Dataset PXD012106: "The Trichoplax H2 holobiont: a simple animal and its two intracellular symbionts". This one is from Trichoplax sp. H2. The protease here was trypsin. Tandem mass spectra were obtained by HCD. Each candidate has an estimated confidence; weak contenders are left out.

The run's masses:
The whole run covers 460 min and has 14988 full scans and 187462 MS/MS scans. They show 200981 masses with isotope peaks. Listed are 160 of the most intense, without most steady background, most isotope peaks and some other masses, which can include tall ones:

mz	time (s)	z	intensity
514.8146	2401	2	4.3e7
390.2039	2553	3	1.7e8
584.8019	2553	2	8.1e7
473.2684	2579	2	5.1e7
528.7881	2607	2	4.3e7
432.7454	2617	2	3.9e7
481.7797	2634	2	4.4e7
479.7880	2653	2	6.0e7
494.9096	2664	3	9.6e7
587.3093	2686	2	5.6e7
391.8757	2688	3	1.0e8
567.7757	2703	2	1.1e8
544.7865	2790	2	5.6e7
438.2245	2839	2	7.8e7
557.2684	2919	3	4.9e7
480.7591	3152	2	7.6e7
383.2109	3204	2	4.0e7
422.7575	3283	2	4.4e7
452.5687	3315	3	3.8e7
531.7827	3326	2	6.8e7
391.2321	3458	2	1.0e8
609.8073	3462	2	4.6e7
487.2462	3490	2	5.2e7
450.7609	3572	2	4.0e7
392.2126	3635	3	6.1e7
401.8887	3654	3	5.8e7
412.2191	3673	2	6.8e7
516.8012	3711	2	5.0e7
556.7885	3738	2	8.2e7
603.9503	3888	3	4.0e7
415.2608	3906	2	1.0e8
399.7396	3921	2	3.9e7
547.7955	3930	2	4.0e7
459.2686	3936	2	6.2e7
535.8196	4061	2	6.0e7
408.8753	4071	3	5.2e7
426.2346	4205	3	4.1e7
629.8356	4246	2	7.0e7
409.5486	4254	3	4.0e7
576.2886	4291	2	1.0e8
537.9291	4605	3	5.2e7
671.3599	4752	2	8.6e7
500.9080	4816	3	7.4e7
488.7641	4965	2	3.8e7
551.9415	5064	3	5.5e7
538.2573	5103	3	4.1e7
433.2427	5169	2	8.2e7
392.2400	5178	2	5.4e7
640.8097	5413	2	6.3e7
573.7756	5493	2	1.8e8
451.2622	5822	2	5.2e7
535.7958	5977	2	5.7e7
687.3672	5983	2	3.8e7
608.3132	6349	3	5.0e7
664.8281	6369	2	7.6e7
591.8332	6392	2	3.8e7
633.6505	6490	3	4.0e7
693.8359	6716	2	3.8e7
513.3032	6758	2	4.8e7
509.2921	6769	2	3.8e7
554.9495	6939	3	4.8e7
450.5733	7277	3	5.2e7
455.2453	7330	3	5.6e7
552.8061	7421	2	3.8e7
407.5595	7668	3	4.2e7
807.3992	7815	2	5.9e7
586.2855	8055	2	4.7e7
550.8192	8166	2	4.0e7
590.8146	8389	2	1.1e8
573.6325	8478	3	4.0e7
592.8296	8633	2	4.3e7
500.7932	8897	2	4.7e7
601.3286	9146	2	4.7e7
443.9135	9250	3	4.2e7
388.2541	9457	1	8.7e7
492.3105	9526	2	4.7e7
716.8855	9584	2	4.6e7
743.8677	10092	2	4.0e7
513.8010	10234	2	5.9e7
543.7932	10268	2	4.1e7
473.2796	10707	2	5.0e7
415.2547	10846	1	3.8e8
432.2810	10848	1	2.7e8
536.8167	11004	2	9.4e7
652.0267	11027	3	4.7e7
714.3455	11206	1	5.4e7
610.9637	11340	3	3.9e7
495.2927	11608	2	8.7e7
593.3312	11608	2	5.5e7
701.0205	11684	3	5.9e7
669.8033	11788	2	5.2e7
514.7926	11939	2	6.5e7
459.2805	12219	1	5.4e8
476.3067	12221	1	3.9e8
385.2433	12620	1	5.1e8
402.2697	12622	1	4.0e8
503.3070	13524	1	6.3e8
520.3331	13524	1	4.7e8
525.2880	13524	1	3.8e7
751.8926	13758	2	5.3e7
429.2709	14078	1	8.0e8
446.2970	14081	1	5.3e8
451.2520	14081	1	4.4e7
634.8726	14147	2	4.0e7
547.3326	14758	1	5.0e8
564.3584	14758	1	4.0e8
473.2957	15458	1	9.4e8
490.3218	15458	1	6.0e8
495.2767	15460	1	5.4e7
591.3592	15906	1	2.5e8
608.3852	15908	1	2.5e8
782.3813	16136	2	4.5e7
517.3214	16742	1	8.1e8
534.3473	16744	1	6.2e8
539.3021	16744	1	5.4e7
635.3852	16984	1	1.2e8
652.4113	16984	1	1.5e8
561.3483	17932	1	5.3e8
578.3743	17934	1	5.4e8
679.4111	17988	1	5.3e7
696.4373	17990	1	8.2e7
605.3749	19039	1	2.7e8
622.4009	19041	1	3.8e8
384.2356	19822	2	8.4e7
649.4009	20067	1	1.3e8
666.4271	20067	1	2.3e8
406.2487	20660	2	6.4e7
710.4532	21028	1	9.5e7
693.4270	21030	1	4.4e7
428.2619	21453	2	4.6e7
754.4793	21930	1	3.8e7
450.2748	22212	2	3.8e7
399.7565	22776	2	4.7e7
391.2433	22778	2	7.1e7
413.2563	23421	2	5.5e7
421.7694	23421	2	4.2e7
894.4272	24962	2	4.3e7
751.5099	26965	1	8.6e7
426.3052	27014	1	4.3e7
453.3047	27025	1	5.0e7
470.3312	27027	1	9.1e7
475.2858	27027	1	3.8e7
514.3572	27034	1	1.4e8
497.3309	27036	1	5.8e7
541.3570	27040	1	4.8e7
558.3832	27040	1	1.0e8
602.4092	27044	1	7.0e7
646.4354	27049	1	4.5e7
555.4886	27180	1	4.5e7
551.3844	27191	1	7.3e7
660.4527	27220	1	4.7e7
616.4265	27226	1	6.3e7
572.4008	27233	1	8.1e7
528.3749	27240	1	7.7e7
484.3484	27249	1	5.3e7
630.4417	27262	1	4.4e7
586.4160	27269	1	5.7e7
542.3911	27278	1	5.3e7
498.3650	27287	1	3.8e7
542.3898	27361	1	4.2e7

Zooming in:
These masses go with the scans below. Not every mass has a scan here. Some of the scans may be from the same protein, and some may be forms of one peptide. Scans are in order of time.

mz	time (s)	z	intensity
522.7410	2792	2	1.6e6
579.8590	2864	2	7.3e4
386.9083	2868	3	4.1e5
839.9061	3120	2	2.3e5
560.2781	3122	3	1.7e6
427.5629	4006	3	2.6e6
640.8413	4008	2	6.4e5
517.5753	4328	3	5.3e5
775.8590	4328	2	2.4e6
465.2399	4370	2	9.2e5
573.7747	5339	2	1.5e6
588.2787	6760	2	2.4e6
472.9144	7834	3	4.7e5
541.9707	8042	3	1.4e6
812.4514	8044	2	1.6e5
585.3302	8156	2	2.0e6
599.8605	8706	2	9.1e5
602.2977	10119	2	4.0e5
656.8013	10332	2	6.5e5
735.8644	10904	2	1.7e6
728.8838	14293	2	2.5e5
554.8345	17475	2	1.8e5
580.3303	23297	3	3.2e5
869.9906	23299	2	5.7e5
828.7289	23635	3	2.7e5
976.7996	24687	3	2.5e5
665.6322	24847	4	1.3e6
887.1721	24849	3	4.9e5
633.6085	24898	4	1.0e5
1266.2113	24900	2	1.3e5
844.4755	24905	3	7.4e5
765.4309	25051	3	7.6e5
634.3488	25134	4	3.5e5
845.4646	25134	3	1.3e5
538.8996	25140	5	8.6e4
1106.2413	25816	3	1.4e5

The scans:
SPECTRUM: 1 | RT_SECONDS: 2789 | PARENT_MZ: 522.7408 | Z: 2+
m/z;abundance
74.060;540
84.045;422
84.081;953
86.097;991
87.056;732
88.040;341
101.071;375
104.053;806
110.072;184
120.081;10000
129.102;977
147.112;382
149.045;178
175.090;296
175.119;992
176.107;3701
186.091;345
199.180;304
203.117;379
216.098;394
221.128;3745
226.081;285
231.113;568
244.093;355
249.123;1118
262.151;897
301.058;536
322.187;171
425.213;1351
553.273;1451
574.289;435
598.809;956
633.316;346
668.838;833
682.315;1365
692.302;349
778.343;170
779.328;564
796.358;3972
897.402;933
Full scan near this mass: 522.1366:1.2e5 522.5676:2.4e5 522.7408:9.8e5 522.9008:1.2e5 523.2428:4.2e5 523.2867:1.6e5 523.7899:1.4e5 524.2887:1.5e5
Assignment: FTNEQYSR, secure
Peak identities: imm. T 74.060 | imm. E-H2O 84.045 | imm. N 87.056 | imm. Q 101.071 | imm. F 120.081 | y_1 175.119 | int TN 216.098 | a_2 221.128 | int NE-H2O 226.081 | b_2-H2O 231.113 | int NE 244.093 | b_2 249.123 | y_2 262.151 | y_3 425.213 | y_4 553.273 | y_5 682.315 | y_6-H2O 778.343 | y_6-NH3 779.328 | y_6 796.358 | y_7 897.402

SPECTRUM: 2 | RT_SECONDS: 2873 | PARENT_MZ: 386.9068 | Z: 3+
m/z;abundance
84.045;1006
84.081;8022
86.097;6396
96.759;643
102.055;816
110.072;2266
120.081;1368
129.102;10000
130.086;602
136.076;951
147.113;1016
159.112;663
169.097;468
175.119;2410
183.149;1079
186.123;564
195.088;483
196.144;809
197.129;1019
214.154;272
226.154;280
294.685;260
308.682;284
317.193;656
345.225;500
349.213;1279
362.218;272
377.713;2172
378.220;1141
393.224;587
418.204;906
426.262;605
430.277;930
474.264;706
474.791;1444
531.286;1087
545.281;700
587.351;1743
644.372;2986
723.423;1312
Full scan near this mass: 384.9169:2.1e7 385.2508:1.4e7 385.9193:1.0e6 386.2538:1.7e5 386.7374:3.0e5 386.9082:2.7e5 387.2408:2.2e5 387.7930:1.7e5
Assignment: LPPKGHVIAAR, secure
Peak identities: imm. K-NH3 84.081 | imm. L/I 86.097 | imm. H 110.072 | y_1 175.119 | a_2 183.149 | y_3 317.193 | y_10+++ 349.213 | y_7++ 362.218 | y_8++ 426.262 | y_4 430.277 | y_9++ 474.791 | y_7 723.423

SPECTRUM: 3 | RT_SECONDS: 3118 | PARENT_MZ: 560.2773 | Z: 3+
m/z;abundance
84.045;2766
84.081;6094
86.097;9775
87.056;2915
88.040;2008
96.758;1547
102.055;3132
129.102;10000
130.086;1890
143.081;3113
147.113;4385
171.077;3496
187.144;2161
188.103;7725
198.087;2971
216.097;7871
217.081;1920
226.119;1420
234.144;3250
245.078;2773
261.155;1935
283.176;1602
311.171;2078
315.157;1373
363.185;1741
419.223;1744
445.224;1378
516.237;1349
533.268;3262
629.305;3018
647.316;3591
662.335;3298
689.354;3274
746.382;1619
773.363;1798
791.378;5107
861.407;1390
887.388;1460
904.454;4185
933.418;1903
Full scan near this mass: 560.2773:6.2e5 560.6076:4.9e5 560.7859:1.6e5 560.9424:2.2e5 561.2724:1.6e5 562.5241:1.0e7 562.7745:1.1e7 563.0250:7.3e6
Assignment: KGC(+57.02)VTTVDEGVNSANK, probable
Peak identities: imm. E-H2O 84.045 | imm. K-NH3 84.081 | imm. N 87.056 | imm. D 88.040 | imm. E 102.055 | y_1-H2O 129.102 | y_1-NH3 130.086 | y_1 147.113 | y_2 261.155 | b_6-H2O++ 315.157 | y_4 419.223 | b_4 445.224 | y_5-NH3 516.237 | y_5 533.268 | b_6-H2O 629.305 | b_6 647.316 | y_7 689.354 | b_7 746.382 | b_8 861.407 | y_9 933.418

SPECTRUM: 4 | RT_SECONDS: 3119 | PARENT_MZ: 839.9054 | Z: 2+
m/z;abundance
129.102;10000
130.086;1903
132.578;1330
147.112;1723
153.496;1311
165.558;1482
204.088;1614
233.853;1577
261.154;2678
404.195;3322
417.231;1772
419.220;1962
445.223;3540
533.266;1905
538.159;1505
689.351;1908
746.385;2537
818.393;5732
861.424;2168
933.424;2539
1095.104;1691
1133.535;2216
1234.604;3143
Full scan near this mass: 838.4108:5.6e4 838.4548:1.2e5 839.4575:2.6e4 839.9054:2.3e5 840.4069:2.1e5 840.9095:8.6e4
The same neutral mass as scan 3, at another charge and at about the same time. Recurring here: that scan's b_7, b_8, y_1, y_2, y_4, y_5, y_7 and y_9.
Assignment: KGC(+57.02)VTTVDEGVNSANK, secure
Peak identities: y_1-H2O 129.102 | y_1-NH3 130.086 | y_1 147.112 | y_2 261.154 | y_4 419.220 | b_4 445.223 | y_5 533.266 | y_7 689.351 | b_7 746.385 | y_8 818.393 | b_8 861.424 | y_9 933.424 | y_11 1133.535 | y_12 1234.604

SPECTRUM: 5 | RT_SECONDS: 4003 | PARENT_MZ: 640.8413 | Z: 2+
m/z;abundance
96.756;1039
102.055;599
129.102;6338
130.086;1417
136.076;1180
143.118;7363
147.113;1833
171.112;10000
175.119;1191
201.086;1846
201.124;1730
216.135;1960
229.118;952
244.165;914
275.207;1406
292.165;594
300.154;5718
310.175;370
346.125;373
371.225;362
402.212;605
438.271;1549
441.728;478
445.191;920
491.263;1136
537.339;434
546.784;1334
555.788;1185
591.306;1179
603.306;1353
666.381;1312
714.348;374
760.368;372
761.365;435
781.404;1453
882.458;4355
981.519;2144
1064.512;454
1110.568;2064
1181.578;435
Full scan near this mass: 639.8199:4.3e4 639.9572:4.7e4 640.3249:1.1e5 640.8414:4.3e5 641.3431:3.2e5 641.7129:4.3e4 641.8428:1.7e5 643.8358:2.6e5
Assignment: VAEVTDEVYKK, secure
Peak identities: imm. E 102.055 | y_1-H2O 129.102 | y_1-NH3 130.086 | imm. Y 136.076 | a_2 143.118 | y_1 147.113 | b_2 171.112 | int AE 201.086 | int VT 201.124 | int EV 229.118 | y_2 275.207 | int YK 292.165 | b_3 300.154 | int TDE 346.125 | y_3 438.271 | y_7++ 441.728 | int EVTD 445.191 | y_8++ 491.263 | y_4 537.339 | y_9-H2O++ 546.784 | y_9++ 555.788 | y_10++ 591.306 | y_5 666.381 | y_6 781.404 | y_7 882.458 | y_8 981.519 | y_9 1110.568

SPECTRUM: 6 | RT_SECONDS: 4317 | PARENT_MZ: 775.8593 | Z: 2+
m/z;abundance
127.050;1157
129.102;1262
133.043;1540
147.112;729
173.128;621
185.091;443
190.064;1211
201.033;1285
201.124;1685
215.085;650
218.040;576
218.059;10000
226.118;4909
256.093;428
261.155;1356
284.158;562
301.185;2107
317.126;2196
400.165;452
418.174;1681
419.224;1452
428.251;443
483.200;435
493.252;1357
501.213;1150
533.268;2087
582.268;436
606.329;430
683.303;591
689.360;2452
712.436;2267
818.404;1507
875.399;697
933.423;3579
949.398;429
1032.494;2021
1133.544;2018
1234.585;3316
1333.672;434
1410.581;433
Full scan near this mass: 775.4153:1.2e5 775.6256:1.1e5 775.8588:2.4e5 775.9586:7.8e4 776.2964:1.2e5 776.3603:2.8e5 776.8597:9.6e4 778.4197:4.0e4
Relative to scan 4, this peptide measures about 128.09 Da lighter. Recurring here: that scan's y_2, y_4, y_5, y_7, y_8, y_9, y_11 and y_12. Shifted by that mass: that scan's b_4 to 317.126 (b_3 here).
Assignment: GC(+57.02)VTTVDEGVNSANK, secure
Peak identities: y_1-H2O 129.102 | imm. C(cam) 133.043 | y_1 147.112 | int VT-CO 173.128 | a_2 190.064 | int VT 201.124 | b_2 218.059 | y_2 261.155 | b_3 317.126 | b_4-H2O 400.165 | b_4 418.174 | y_4 419.224 | b_5-H2O 501.213 | y_5 533.268 | y_7 689.360 | y_8 818.404 | y_9 933.423 | y_10 1032.494 | y_11 1133.544 | y_12 1234.585 | y_13 1333.672

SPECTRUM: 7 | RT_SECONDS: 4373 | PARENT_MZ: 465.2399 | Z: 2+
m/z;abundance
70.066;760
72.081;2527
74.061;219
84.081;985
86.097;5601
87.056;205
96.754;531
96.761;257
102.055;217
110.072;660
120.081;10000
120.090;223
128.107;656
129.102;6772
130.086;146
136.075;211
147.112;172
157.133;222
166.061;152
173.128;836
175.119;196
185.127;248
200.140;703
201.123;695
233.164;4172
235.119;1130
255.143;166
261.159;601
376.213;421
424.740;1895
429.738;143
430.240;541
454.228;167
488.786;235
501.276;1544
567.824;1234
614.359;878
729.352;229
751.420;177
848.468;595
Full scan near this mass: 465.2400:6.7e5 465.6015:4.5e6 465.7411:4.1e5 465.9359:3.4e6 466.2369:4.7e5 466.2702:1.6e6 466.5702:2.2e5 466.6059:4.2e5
Assignment: VTFQSYGK, probable
Peak identities: imm. V 72.081 | imm. T 74.061 | imm. K-NH3 84.081 | imm. F 120.081 | y_1-H2O 129.102 | y_1-NH3 130.086 | imm. Y 136.075 | y_1 147.112 | a_2 173.128 | b_2 201.123 | y_4 454.228 | y_6 729.352

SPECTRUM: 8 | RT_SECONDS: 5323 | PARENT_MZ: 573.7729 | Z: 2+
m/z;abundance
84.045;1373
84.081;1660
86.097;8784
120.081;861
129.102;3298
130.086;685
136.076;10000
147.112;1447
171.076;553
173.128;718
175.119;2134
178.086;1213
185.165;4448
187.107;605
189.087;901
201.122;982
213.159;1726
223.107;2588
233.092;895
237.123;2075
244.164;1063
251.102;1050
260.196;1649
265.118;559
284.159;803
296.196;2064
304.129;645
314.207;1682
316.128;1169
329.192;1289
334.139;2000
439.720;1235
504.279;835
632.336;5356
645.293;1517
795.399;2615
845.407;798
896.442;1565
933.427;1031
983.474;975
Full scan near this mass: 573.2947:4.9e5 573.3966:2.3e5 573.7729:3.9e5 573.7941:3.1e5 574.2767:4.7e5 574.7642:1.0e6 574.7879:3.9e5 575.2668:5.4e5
Assignment: YSTYGASLER, secure
Peak identities: imm. E-H2O 84.045 | imm. L/I 86.097 | imm. Y 136.076 | int ST-H2O 171.076 | int SL-CO 173.128 | y_1 175.119 | int ST 189.087 | int SL 201.122 | a_2 223.107 | b_2-H2O 233.092 | int TY-CO 237.123 | b_2 251.102 | int TY 265.118 | b_3-H2O 334.139 | y_8-H2O++ 439.720 | y_4 504.279 | y_6 632.336 | y_7 795.399 | y_8 896.442 | y_9 983.474

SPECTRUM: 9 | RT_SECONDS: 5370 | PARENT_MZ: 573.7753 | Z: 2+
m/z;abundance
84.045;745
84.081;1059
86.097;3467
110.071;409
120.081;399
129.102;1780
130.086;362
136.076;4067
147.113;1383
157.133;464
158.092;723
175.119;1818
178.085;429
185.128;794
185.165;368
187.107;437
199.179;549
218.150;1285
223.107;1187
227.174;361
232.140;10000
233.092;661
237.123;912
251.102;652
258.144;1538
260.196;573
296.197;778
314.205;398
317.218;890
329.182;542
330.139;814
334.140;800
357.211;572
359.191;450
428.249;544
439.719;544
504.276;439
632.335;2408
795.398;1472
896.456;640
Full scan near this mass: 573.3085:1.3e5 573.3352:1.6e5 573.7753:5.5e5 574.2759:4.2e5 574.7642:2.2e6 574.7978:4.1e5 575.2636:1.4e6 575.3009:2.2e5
The same precursor as scan 8. Recurring here: that scan's b_2, y_1, y_4, y_6 and y_7.
Assignment: YSTYGASLER, secure
Peak identities: imm. E-H2O 84.045 | imm. L/I 86.097 | imm. Y 136.076 | y_1-NH3 158.092 | y_1 175.119 | a_2 223.107 | b_2-H2O 233.092 | b_2 251.102 | int GASL 329.182 | b_3-H2O 334.140 | y_8-H2O++ 439.719 | y_4 504.276 | y_6 632.335 | y_7 795.398

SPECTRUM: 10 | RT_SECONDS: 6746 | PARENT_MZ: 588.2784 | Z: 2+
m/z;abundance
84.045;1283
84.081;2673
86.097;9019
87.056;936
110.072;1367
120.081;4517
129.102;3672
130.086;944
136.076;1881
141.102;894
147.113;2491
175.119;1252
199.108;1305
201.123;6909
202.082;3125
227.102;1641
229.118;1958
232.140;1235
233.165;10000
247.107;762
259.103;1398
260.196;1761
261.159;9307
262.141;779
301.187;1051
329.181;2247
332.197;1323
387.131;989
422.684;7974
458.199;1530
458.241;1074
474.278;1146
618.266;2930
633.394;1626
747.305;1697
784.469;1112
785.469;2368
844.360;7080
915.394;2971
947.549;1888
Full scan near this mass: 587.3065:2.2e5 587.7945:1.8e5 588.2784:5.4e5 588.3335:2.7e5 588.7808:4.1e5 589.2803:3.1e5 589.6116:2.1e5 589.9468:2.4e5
Assignment: LFAPEC(+57.02)PEGR, secure
Peak identities: imm. E-H2O 84.045 | imm. L/I 86.097 | imm. F 120.081 | y_1 175.119 | int PE-CO 199.108 | int PE 227.102 | y_2 232.140 | a_2 233.165 | b_2 261.159 | b_3 332.197 | int PEC(+57.02) 387.131 | y_7++ 422.684 | y_8++ 458.199 | y_4 458.241 | y_5 618.266 | y_6 747.305 | y_7 844.360 | y_8 915.394

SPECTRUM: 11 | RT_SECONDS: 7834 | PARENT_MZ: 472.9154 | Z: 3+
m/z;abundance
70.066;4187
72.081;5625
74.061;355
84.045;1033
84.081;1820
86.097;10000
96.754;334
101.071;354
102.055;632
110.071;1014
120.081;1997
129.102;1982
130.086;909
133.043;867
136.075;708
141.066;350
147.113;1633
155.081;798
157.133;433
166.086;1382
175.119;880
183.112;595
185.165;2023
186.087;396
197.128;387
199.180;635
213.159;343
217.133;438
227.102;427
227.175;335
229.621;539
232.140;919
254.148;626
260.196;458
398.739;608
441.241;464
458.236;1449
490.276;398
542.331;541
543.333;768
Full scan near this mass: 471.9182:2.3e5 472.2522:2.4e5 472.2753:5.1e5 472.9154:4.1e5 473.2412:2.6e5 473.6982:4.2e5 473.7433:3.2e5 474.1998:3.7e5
Relative to scan 10, the neutral mass is about 241.18 Da heavier. Recurring here: that scan's y_1, y_2 and y_4.
Assignment: IKLFAPEC(+57.02)PEGR, probable
Peak identities: imm. P 70.066 | imm. E-H2O 84.045 | imm. K-NH3 84.081 | imm. L/I 86.097 | imm. E 102.055 | imm. F 120.081 | imm. C(cam) 133.043 | y_1 175.119 | int PE 227.102 | y_4++ 229.621 | y_2 232.140 | y_4 458.236

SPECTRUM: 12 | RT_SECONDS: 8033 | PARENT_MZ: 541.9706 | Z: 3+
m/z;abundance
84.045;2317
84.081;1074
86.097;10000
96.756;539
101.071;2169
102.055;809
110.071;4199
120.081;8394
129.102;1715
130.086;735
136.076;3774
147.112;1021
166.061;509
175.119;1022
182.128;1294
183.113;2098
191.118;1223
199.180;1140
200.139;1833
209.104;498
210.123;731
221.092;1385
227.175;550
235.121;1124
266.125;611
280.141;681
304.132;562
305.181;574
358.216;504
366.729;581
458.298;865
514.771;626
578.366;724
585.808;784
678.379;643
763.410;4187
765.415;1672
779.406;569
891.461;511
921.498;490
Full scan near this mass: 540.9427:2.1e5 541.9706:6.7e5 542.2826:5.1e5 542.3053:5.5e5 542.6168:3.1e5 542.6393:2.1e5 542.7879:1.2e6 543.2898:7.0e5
Assignment: QVLIAAHQPSYQLR, probable
Peak identities: imm. Q-NH3 84.045 | imm. L/I 86.097 | a_1 101.071 | imm. H 110.071 | imm. Y 136.076 | y_1 175.119 | int LI-CO 199.180 | a_2 200.139 | int AH 209.104 | b_2-H2O 210.123 | int LI 227.175 | int HQ 266.125 | int AAH 280.141 | b_7-H2O++ 358.216 | y_8++ 514.771 | b_6-H2O 578.366 | y_10++ 585.808 | y_6 763.410 | y_7 891.461
Another precursor seems to contribute: YGVSGYPTLK, 2+, precursor 542.79. Ions: y_1 147.112 | b_2 221.092 | y_4 458.298 | y_6 678.379 | y_7 765.415 | y_9 921.498

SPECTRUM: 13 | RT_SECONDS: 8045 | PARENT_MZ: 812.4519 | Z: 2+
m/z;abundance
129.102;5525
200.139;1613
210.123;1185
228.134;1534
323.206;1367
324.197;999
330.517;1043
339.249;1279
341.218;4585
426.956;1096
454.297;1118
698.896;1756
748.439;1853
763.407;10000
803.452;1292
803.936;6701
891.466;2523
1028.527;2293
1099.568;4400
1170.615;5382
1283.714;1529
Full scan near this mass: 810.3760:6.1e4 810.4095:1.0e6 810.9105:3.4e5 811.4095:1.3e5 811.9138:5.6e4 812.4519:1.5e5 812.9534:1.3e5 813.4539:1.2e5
Assignment: QVLIAAHQPSYQLR, secure
Peak identities: a_2 200.139 | b_2-H2O 210.123 | b_2 228.134 | b_3-H2O 323.206 | b_3-NH3 324.197 | b_3 341.218 | b_4 454.297 | y_12++ 698.896 | y_6 763.407 | p-H2O++ 803.452 | p-NH3++ 803.936 | y_7 891.466 | y_8 1028.527 | y_9 1099.568 | y_10 1170.615

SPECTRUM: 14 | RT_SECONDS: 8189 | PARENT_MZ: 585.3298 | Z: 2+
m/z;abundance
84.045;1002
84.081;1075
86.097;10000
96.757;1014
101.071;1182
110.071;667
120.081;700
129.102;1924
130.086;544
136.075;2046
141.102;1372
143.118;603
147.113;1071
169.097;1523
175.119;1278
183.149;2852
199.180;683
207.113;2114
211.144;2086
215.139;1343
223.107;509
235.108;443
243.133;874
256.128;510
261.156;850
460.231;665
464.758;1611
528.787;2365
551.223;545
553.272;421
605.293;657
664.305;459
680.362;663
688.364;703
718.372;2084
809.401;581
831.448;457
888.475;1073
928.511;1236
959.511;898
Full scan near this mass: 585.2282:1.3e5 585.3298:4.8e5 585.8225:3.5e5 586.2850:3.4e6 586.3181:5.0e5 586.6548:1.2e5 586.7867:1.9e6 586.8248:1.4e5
Assignment: IPASIENAINK, secure
Peak identities: imm. E-H2O 84.045 | imm. K-NH3 84.081 | imm. L/I 86.097 | y_1-H2O 129.102 | y_1-NH3 130.086 | int PA-CO 141.102 | y_1 147.113 | int PA 169.097 | a_2 183.149 | b_2 211.144 | int IE-CO 215.139 | int IE 243.133 | int PAS 256.128 | y_2 261.156 | y_10++ 528.787 | y_6 688.364 | y_8 888.475 | y_9 959.511

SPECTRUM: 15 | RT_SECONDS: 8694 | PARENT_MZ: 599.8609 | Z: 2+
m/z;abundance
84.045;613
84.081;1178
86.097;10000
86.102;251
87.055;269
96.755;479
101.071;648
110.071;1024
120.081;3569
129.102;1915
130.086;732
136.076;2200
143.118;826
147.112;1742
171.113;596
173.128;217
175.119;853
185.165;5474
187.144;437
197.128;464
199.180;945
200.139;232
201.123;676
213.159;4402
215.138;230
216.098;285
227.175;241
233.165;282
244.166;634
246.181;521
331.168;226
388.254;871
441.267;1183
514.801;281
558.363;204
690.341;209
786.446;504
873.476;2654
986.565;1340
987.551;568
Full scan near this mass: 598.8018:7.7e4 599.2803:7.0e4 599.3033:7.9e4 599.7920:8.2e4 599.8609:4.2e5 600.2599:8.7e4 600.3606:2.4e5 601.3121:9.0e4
Assignment: VLISNNGIAAVK, secure
Peak identities: imm. K-NH3 84.081 | imm. L/I 86.097 | imm. N 87.055 | y_1-H2O 129.102 | y_1-NH3 130.086 | int GI-CO 143.118 | y_1 147.112 | int GI 171.113 | int IS-CO 173.128 | a_2 185.165 | int LI-CO 199.180 | int IS 201.123 | b_2 213.159 | int LI 227.175 | y_2 246.181 | y_4 388.254 | y_6 558.363 | y_8 786.446 | y_9 873.476 | y_10 986.565

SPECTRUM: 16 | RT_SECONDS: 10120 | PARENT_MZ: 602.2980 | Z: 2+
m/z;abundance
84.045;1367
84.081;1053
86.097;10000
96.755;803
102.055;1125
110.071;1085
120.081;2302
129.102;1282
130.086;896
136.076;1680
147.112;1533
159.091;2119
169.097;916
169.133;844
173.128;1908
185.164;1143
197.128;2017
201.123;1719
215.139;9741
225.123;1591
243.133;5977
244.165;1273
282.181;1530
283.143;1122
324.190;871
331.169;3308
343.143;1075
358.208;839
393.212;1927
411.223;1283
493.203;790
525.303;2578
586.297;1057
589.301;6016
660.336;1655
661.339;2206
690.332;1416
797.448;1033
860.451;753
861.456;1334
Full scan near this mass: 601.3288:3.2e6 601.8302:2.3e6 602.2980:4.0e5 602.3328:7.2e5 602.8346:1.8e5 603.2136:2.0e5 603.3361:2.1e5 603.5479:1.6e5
Assignment: IDWVEEDVAK, uncertain
Peak identities: imm. E-H2O 84.045 | imm. K-NH3 84.081 | imm. L/I 86.097 | imm. E 102.055 | y_1-H2O 129.102 | y_1-NH3 130.086 | y_1 147.112 | imm. W 159.091 | a_2 201.123 | y_6 690.332

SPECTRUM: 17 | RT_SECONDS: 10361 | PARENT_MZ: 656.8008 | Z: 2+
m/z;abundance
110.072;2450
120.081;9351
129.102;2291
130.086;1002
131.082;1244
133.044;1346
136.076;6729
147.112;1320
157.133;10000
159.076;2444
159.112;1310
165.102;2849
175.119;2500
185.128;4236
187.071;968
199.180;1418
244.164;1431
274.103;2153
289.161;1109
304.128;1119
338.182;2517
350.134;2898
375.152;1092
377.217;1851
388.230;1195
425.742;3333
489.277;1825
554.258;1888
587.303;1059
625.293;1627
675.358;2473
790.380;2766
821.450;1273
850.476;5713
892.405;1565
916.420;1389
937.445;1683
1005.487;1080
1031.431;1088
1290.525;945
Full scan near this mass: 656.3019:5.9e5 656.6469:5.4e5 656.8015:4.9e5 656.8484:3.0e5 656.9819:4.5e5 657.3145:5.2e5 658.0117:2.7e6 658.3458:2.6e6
Assignment: TGDTFDWTVNR at M+1, probable
Peak identities: imm. F 120.081 | a_2 131.082 | b_2 159.076 | y_1 175.119 | b_3 274.103 | y_2 289.161 | y_5++ 338.182 | b_4 375.152 | y_3 388.230 | y_4 489.277 | y_5 675.358 | y_6 790.380 | y_7 937.445

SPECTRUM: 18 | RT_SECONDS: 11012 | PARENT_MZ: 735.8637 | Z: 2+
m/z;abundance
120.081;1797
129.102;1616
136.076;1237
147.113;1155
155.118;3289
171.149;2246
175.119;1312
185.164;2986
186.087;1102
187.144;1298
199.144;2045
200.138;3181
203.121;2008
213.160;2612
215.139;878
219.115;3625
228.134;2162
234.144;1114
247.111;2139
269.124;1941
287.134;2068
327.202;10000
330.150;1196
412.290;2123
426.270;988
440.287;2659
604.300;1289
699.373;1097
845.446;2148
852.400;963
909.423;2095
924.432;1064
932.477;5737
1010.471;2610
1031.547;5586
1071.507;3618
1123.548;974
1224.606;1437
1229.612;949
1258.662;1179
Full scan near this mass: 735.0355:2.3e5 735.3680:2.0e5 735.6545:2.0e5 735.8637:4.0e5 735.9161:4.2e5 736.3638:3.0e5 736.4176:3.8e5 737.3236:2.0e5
Assignment: ANTIFQEDTIYR, probable
Peak identities: imm. F 120.081 | imm. Y 136.076 | y_1 175.119 | b_2 186.087 | b_3-H2O 269.124 | b_3 287.134 | y_7 924.432 | y_8 1071.507

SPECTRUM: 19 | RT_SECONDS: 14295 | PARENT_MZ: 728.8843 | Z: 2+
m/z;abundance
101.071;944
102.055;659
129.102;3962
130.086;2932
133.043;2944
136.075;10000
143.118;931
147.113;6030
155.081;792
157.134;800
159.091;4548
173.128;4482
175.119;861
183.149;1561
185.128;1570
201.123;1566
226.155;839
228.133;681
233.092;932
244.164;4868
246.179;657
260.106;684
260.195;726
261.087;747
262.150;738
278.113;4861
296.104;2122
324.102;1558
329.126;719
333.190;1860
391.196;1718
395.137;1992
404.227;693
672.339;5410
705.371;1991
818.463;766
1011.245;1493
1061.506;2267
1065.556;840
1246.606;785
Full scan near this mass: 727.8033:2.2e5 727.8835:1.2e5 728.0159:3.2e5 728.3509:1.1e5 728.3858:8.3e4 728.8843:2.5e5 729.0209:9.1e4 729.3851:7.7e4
Assignment: LPGENQIGMIAWK, secure
Peak identities: imm. Q 101.071 | imm. E 102.055 | y_1-H2O 129.102 | y_1-NH3 130.086 | y_1 147.113 | imm. W 159.091 | a_2 183.149 | y_2 333.190 | y_3 404.227 | y_12++ 672.339 | y_6 705.371

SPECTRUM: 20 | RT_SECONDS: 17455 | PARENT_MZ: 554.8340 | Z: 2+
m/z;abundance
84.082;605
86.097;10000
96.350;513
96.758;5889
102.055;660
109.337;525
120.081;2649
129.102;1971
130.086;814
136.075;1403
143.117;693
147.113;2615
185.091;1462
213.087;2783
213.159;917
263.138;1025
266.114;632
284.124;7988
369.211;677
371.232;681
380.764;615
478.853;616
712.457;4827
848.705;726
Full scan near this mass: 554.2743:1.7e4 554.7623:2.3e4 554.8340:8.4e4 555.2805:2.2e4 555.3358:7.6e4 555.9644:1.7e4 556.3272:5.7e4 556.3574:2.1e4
Assignment: DPALPLLELK, probable
Peak identities: imm. K-NH3 84.082 | imm. L/I 86.097 | imm. E 102.055 | y_1-H2O 129.102 | y_1-NH3 130.086 | y_1 147.113 | a_2 185.091 | b_2 213.087 | b_3-H2O 266.114 | b_3 284.124 | y_3-H2O 371.232 | y_6 712.457

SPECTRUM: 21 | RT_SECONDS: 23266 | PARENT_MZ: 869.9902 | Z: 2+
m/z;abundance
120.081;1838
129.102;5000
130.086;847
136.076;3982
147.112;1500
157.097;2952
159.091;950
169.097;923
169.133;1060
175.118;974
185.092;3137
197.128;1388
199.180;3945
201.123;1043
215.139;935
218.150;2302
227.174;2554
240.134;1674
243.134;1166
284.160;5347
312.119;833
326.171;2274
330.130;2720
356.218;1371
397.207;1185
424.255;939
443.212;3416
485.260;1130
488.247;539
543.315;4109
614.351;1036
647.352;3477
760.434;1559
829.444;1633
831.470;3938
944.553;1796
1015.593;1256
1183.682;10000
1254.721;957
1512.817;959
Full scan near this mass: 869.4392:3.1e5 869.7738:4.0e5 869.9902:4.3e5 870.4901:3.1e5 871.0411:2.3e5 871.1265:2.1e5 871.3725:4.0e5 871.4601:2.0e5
Assignment: IIEEAPAAIALPEVFR, secure
Peak identities: imm. F 120.081 | int AP 169.097 | y_1 175.118 | a_2 199.180 | int IE-CO 215.139 | b_2 227.174 | int APA 240.134 | int IE 243.134 | int EEA-H2O 312.119 | int PEV 326.171 | int EEA 330.130 | b_3 356.218 | int PAAIA 424.255 | int IEEA 443.212 | b_4 485.260 | y_5 647.352 | y_6 760.434 | y_7 831.470 | y_8 944.553 | y_9 1015.593 | y_11 1183.682 | y_12 1254.721 | y_14 1512.817

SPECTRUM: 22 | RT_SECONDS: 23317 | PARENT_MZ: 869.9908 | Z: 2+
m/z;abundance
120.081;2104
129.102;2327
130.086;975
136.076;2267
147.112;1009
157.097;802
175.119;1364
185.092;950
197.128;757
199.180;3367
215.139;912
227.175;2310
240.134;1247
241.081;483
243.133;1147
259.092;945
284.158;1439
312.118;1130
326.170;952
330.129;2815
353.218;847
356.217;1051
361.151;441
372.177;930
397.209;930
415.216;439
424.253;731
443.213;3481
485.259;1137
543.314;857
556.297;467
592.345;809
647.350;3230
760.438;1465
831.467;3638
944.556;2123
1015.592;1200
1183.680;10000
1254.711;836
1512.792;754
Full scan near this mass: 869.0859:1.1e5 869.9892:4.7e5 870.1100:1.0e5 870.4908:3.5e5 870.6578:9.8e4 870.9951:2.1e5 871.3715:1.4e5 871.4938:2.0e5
The same precursor as scan 21. Shared peaks include that scan's y_5, y_6, y_7, y_8, y_9, y_11, y_12 and y_14.
Assignment: IIEEAPAAIALPEVFR, secure
Peak identities: imm. F 120.081 | y_1 175.119 | a_2 199.180 | int IE-CO 215.139 | b_2 227.175 | int APA 240.134 | int EE-H2O 241.081 | int IE 243.133 | int EE 259.092 | int EEA-H2O 312.118 | int PEV 326.170 | int EEA 330.129 | int PAAI 353.218 | b_3 356.217 | int IEE 372.177 | int PAAIA 424.253 | int IEEA 443.213 | b_4 485.259 | b_5 556.297 | y_11++ 592.345 | y_5 647.350 | y_6 760.438 | y_7 831.467 | y_8 944.556 | y_9 1015.592 | y_11 1183.680 | y_12 1254.711 | y_14 1512.792

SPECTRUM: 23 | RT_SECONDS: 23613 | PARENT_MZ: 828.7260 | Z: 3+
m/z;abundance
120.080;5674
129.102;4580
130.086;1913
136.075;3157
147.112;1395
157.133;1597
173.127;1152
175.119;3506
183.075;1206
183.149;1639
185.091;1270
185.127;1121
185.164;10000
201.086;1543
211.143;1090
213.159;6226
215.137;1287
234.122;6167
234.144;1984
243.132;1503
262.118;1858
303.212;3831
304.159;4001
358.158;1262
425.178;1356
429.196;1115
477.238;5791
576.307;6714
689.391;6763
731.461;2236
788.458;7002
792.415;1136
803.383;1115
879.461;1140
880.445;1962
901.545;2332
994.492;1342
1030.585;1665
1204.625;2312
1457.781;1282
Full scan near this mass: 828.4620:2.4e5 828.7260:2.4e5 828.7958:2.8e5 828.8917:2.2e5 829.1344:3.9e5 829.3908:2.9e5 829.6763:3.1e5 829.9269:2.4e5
Assignment: NFYGENPLEDTPIDFSNIDKR, probable
Peak identities: imm. F 120.080 | imm. Y 136.075 | y_1 175.119 | a_2 234.122 | b_2 262.118 | y_2 303.212 | int LED 358.158 | b_3 425.178 | y_7 879.461 | y_15++ 880.445 | y_8 994.492 | y_10 1204.625
Another precursor seems to contribute: VLEDAELKKGEIQEIVLVGGSTR, 3+, precursor 828.46. Ions: b_2 213.159 | y_5 477.238 | y_6 576.307 | y_7 689.391 | y_8 788.458 | y_9 901.545 | y_10 1030.585 | y_14 1457.781

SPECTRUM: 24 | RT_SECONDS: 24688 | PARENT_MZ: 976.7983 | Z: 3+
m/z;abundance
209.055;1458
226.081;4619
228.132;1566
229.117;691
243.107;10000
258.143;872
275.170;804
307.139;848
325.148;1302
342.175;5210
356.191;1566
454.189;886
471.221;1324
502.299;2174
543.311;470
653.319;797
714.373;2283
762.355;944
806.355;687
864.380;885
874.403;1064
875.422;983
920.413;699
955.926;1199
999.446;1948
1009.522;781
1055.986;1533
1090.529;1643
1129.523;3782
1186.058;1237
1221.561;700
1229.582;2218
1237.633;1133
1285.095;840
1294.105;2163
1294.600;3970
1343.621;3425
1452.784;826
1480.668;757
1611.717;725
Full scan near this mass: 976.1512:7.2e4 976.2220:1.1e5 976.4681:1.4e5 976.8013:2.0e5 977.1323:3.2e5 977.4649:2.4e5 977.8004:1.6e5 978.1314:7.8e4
Assignment: NQVESIFLSAIDMHGHQFC(+57.02)PDNLQK, secure
Peak identities: b_2-NH3 226.081 | int QV 228.132 | int VE 229.117 | b_2 243.107 | y_2-NH3 258.143 | y_2 275.170 | b_3-NH3 325.148 | b_3 342.175 | int NLQ 356.191 | b_4-NH3 454.189 | b_4 471.221 | y_4 502.299 | b_6-H2O 653.319 | y_6 714.373 | y_13++ 806.355 | y_7 874.403 | y_15++ 920.413 | y_16++ 955.926 | y_17++ 999.446 | y_18++ 1055.986 | y_19++ 1129.523 | y_20++ 1186.058 | y_21++ 1229.582 | y_22-H2O++ 1285.095 | y_22++ 1294.105 | y_22++ isotope 1294.600 | y_11 1343.621 | y_12 1480.668 | y_13 1611.717

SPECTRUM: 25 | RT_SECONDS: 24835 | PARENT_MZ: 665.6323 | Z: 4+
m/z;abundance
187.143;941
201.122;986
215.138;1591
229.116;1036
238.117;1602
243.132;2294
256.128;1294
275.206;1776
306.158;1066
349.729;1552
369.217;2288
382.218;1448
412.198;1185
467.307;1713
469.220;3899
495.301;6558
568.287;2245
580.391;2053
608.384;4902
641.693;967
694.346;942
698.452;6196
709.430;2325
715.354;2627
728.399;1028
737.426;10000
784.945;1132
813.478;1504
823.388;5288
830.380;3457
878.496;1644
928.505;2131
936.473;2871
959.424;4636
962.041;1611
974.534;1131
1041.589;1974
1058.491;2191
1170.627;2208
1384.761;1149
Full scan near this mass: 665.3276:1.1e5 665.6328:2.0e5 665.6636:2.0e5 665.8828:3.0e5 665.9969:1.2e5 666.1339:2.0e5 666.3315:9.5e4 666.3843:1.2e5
Assignment: RPGAILEPASVLATLELDDPNLVKK, secure
Peak identities: int TL-CO 187.143 | int LD-CO 201.122 | int TL 215.138 | int LD 229.116 | int PAS-H2O 238.117 | int LE 243.132 | int PAS 256.128 | y_2 275.206 | y_6++ 349.729 | b_7++ 369.217 | b_4 382.218 | a_5 467.307 | b_5 495.301 | a_6 580.391 | b_6 608.384 | y_18+++ 641.693 | y_6 698.452 | a_7 709.430 | y_13++ 728.399 | b_7 737.426 | y_14++ 784.945 | y_7 813.478 | y_8 928.505 | y_18++ 962.041 | b_10-H2O 974.534 | y_9 1041.589 | y_10 1170.627 | y_12 1384.761
Another precursor seems to contribute: LHDLSQELVEDFVYMR, 3+, precursor 665.33. Ions: y_2 306.158 | y_3 469.220 | y_4 568.287 | b_6 694.346 | y_5 715.354 | b_7 823.388 | y_6 830.380 | b_8 936.473 | y_7 959.424 | y_8 1058.491

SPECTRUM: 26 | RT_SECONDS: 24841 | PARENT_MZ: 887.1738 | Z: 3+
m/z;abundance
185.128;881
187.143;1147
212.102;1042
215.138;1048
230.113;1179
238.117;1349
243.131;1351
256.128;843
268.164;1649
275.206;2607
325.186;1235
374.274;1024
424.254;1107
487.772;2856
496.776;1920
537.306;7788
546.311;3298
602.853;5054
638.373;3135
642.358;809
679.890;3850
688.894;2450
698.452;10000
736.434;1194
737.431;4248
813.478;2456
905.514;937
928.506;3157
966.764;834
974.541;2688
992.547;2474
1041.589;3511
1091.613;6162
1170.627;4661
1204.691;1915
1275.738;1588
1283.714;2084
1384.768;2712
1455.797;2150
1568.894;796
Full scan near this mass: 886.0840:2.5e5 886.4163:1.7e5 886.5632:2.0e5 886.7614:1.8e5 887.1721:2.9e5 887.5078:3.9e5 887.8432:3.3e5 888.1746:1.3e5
The same neutral mass as scan 25, in a different charge state and at about the same time. The peaks in common include scan 25's b_7, y_2, y_6, y_7, y_8, y_9, y_10 and y_12.
Assignment: RPGAILEPASVLATLELDDPNLVKK, secure
Peak identities: int AI 185.128 | int TL-CO 187.143 | int PN 212.102 | int TL 215.138 | int PAS-H2O 238.117 | int LE 243.131 | int PAS 256.128 | y_2 275.206 | int PNL 325.186 | y_3 374.274 | int PNLV 424.254 | b_10-H2O++ 487.772 | b_10++ 496.776 | b_11-H2O++ 537.306 | b_11++ 546.311 | b_12++ 602.853 | b_13++ 638.373 | y_11++ 642.358 | b_14-H2O++ 679.890 | b_14++ 688.894 | y_6 698.452 | b_15-H2O++ 736.434 | b_7 737.431 | y_7 813.478 | b_9 905.514 | y_8 928.506 | b_10-H2O 974.541 | b_10 992.547 | y_9 1041.589 | b_11 1091.613 | y_10 1170.627 | b_12 1204.691 | b_13 1275.738 | y_11 1283.714 | y_12 1384.768 | y_13 1455.797 | y_14 1568.894

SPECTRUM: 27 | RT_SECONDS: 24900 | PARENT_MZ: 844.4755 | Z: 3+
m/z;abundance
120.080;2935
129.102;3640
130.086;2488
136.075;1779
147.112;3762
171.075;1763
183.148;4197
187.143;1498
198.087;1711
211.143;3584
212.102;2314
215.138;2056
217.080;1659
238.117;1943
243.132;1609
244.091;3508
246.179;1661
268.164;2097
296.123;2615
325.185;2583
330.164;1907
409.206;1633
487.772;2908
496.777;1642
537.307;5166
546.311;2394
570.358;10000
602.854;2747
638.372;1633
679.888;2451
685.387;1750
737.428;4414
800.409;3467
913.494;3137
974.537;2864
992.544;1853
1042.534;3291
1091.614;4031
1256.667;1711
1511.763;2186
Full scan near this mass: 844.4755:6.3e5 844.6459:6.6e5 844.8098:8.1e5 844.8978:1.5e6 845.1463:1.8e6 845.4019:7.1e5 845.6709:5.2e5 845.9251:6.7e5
Compared with scan 26, this peptide measures about 128.09 Da lighter. Recurring here: scan 26's b_7, b_10, b_10++, b_11, b_11++, b_12++ and b_13++. Moved by the same mass: that scan's y_2 to 147.112 (y_1 here), y_3 to 246.179 (y_2 here), y_6 to 570.358 (y_5 here), y_7 to 685.387 (y_6 here), y_8 to 800.409 (y_7 here).
Assignment: RPGAILEPASVLATLELDDPNLVK, secure
Peak identities: y_1-H2O 129.102 | y_1-NH3 130.086 | y_1 147.112 | int TL-CO 187.143 | int PN 212.102 | int TL 215.138 | int LE 243.132 | y_2 246.179 | int PNL 325.185 | b_10-H2O++ 487.772 | b_10++ 496.777 | b_11-H2O++ 537.307 | b_11++ 546.311 | y_5 570.358 | b_12++ 602.854 | b_13++ 638.372 | b_14-H2O++ 679.888 | y_6 685.387 | b_7 737.428 | y_7 800.409 | y_8 913.494 | b_10-H2O 974.537 | b_10 992.544 | y_9 1042.534 | b_11 1091.614 | y_11 1256.667

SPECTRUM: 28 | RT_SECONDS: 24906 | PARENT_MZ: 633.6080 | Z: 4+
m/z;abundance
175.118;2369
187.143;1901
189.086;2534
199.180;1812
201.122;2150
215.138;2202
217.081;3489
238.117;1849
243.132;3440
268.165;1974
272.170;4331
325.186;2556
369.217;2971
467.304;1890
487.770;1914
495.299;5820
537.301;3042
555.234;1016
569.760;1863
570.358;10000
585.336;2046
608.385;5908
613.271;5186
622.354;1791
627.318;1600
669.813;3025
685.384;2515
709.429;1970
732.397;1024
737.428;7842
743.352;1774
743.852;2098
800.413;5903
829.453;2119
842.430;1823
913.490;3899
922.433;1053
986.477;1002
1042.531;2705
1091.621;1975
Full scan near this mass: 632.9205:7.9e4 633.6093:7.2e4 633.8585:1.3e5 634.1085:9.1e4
The same neutral mass as scan 27, in a different charge state and at about the same time. Recurring here: scan 27's b_7, b_11, y_5, y_6, y_7, y_8 and y_9.
Assignment: RPGAILEPASVLATLELDDPNLVK, probable
Peak identities: int TL-CO 187.143 | int TL 215.138 | int LE 243.132 | int PNL 325.186 | b_7++ 369.217 | a_5 467.304 | b_10-H2O++ 487.770 | b_5 495.299 | b_11-H2O++ 537.301 | y_5 570.358 | b_6 608.385 | y_6 685.384 | a_7 709.429 | b_7 737.428 | y_7 800.413 | y_8 913.490 | y_9 1042.531 | b_11 1091.621

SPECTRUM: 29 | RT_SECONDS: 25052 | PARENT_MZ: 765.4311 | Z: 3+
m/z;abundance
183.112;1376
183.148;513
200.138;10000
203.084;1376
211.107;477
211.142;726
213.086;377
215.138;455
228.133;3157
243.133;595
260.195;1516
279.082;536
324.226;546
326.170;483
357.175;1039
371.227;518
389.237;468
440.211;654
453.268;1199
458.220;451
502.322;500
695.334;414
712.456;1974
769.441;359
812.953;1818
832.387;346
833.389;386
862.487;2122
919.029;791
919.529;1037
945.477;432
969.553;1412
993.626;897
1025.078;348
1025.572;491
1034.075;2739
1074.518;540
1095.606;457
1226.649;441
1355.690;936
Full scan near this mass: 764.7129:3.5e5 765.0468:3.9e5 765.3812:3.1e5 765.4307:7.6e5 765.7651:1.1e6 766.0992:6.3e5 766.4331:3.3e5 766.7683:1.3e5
Assignment: NIETLVSC(+57.02)LRDPALPLLELK, secure
Peak identities: int LP-CO 183.148 | a_2 200.138 | b_2-NH3 211.107 | int LP 211.142 | int DP 213.086 | int TL 215.138 | b_2 228.133 | int IE 243.133 | y_2 260.195 | int LPL 324.226 | b_3 357.175 | y_3-H2O 371.227 | y_3 389.237 | b_4-H2O 440.211 | int PLLE 453.268 | b_4 458.220 | y_4 502.322 | y_6 712.456 | y_13++ 769.441 | y_14++ 812.953 | y_15++ 862.487 | y_16++ 919.029 | y_16++ isotope 919.529 | y_17++ 969.553 | y_9 993.626 | y_18++ 1034.075

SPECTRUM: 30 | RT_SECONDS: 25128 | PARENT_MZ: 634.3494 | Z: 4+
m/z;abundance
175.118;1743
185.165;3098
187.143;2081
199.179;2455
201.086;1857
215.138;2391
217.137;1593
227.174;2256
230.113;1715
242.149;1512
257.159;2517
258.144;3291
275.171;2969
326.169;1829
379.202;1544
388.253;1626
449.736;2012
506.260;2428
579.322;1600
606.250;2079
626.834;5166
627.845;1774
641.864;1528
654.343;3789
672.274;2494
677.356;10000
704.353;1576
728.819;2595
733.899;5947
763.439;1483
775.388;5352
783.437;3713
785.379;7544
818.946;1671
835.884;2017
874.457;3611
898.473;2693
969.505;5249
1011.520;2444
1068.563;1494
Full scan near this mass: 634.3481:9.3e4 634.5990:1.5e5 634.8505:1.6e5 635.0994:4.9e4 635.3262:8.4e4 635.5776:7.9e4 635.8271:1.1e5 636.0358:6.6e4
Assignment: AEKPDIMLAVITGALHVASNDIQK, secure
Peak identities: int IT-CO 187.143 | b_2 201.086 | int IT 215.138 | int TGA 230.113 | int IQ 242.149 | y_2-H2O 257.159 | y_2-NH3 258.144 | y_2 275.171 | int PDI 326.169 | y_7-H2O++ 379.202 | y_3 388.253 | b_8++ 449.736 | y_9++ 506.260 | y_12++ 626.834 | b_12++ 641.864 | b_6 654.343 | y_13++ 677.356 | y_6 704.353 | y_14++ 733.899 | y_7 775.388 | y_15++ 783.437 | b_7 785.379 | y_16++ 818.946 | y_8 874.457 | b_8 898.473 | b_9 969.505 | y_9 1011.520 | b_10 1068.563

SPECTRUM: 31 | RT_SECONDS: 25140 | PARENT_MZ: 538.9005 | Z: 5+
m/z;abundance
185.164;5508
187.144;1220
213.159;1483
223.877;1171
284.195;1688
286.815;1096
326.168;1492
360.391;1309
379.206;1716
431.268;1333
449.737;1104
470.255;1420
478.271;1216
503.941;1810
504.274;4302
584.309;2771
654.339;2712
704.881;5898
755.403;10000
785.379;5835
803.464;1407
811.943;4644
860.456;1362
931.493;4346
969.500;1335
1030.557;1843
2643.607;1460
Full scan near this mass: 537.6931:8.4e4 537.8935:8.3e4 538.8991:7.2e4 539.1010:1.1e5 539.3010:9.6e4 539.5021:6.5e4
Against scan 30, this peptide measures about 156.10 Da heavier. Recurring here: scan 30's b_6, b_7, b_8++ and b_9. Moved by the same mass, divided by the ion's charge: scan 30's y_2 to 431.268 (y_3 here), y_6 to 860.456 (y_7 here), y_7 to 931.493 (y_8 here), y_8 to 1030.557 (y_9 here), y_9++ to 584.309 (y_10++ here).
Assignment: AEKPDIMLAVITGALHVASNDIQKR, secure
Peak identities: int VI-CO 185.164 | int VI 213.159 | int LAV 284.195 | int PDI 326.168 | int GALH 379.206 | y_3 431.268 | b_8++ 449.737 | y_13+++ 470.255 | y_14+++ 503.941 | y_10++ 584.309 | b_6 654.339 | y_13++ 704.881 | y_14++ 755.403 | b_7 785.379 | y_15++ 811.943 | y_7 860.456 | y_8 931.493 | b_9 969.500 | y_9 1030.557

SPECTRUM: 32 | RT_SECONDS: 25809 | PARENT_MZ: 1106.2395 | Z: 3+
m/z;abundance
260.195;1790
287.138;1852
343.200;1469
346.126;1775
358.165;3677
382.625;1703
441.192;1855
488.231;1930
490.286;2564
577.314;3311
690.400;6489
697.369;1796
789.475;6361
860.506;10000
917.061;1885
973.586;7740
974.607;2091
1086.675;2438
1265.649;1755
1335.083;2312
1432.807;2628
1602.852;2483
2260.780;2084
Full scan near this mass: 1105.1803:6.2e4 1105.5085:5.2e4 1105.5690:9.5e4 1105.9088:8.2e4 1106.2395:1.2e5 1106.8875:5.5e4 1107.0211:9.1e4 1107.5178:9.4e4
Assignment: NTAAVM(+15.99)LIDHISSNETGLTDELIAVLSELTK at M+2, favoured; NTAAVM(+15.99)LIDHISSN(+0.98)ETGLTDELIAVLSELTK at M+1, outside chance
Either deamidation, or the instrument picked a heavier isotope.
Peak identities (top candidate): b_3 287.138 | int TDE 346.126 | b_4 358.165 | y_4 490.286 | y_5 577.314 | y_6 690.400 | y_7 789.475 | y_8 860.506 | y_9 973.586 | y_10 1086.675

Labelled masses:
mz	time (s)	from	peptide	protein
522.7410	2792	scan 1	FTNEQYSR	Acetyl-CoA carboxylase (B3RSH2)
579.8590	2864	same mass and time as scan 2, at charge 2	LPPKGHVIAAR	Acetyl-CoA carboxylase (B3RSH2)
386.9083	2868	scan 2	LPPKGHVIAAR	Acetyl-CoA carboxylase (B3RSH2)
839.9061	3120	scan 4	KGC(+57.02)VTTVDEGVNSANK	Acetyl-CoA carboxylase (B3RSH2)
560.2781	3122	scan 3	KGC(+57.02)VTTVDEGVNSANK	Acetyl-CoA carboxylase (B3RSH2)
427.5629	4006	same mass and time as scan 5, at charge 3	VAEVTDEVYKK	Acetyl-CoA carboxylase (B3RSH2)
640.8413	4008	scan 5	VAEVTDEVYKK	Acetyl-CoA carboxylase (B3RSH2)
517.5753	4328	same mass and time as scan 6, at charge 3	GC(+57.02)VTTVDEGVNSANK	Acetyl-CoA carboxylase (B3RSH2)
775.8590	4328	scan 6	GC(+57.02)VTTVDEGVNSANK	Acetyl-CoA carboxylase (B3RSH2)
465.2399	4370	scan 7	VTFQSYGK	Acetyl-CoA carboxylase (B3RSH2)
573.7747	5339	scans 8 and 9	YSTYGASLER	Acetyl-CoA carboxylase (B3RSH2)
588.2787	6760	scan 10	LFAPEC(+57.02)PEGR	Acetyl-CoA carboxylase (B3RSH2)
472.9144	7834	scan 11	IKLFAPEC(+57.02)PEGR	Acetyl-CoA carboxylase (B3RSH2)
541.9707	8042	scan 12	QVLIAAHQPSYQLR	Acetyl-CoA carboxylase (B3RSH2)
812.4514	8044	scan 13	QVLIAAHQPSYQLR	Acetyl-CoA carboxylase (B3RSH2)
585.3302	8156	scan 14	IPASIENAINK	Acetyl-CoA carboxylase (B3RSH2)
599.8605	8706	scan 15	VLISNNGIAAVK	Acetyl-CoA carboxylase (B3RSH2)
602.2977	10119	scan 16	IDWVEEDVAK (uncertain)	Acetyl-CoA carboxylase (B3RSH2), if the peptide is right
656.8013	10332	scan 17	TGDTFDWTVNR at M+1	MAM and LDL-receptor class A domain-containing protein 1 (B3S5T8)
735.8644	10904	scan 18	ANTIFQEDTIYR	Acetyl-CoA carboxylase (B3RSH2)
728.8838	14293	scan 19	LPGENQIGMIAWK	Acetyl-CoA carboxylase (B3RSH2)
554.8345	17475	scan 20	DPALPLLELK	Acetyl-CoA carboxylase (B3RSH2)
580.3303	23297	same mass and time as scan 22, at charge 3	IIEEAPAAIALPEVFR	Acetyl-CoA carboxylase (B3RSH2)
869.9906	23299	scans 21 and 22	IIEEAPAAIALPEVFR	Acetyl-CoA carboxylase (B3RSH2)
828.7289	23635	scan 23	NFYGENPLEDTPIDFSNIDKR	Acetyl-CoA carboxylase (B3RSH2)
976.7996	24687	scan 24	NQVESIFLSAIDMHGHQFC(+57.02)PDNLQK	Acetyl-CoA carboxylase (B3RSH2)
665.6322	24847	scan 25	RPGAILEPASVLATLELDDPNLVKK	Acetyl-CoA carboxylase (B3RSH2)
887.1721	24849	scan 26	RPGAILEPASVLATLELDDPNLVKK	Acetyl-CoA carboxylase (B3RSH2)
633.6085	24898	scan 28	RPGAILEPASVLATLELDDPNLVK	Acetyl-CoA carboxylase (B3RSH2)
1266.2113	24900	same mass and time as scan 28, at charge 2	RPGAILEPASVLATLELDDPNLVK	Acetyl-CoA carboxylase (B3RSH2)
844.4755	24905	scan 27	RPGAILEPASVLATLELDDPNLVK	Acetyl-CoA carboxylase (B3RSH2)
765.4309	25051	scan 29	NIETLVSC(+57.02)LRDPALPLLELK	Acetyl-CoA carboxylase (B3RSH2)
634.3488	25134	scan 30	AEKPDIMLAVITGALHVASNDIQK	Acetyl-CoA carboxylase (B3RSH2)
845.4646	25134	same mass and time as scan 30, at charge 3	AEKPDIMLAVITGALHVASNDIQK	Acetyl-CoA carboxylase (B3RSH2)
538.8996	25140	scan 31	AEKPDIMLAVITGALHVASNDIQKR	Acetyl-CoA carboxylase (B3RSH2)
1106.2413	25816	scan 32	NTAAVM(+15.99)LIDHISSNETGLTDELIAVLSELTK at M+2 (uncertain)	Acetyl-CoA carboxylase (B3RSH2)

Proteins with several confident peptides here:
- Scans 1, 2, 3, 4, 5, 6, 7, 8, 9, 10, 11, 12, 13, 14, 15, 18, 19, 20, 21, 22, 23, 24, 25, 26, 27, 28, 29, 30, 31 and 32: 24 peptides of Acetyl-CoA carboxylase (TRIADDRAFT_22916, B3RSH2, Trichoplax adhaerens). These scans cover residues 20-31, 179-204, 288-303, 379-410, 524-558, 716-740, 748-755, 793-812, 822-832, 950-980, 995-1008, 1010-1034, 1249-1260, 1445-1452 and 1538-1562 of its 2119 residues. Scan 16 may belong here too.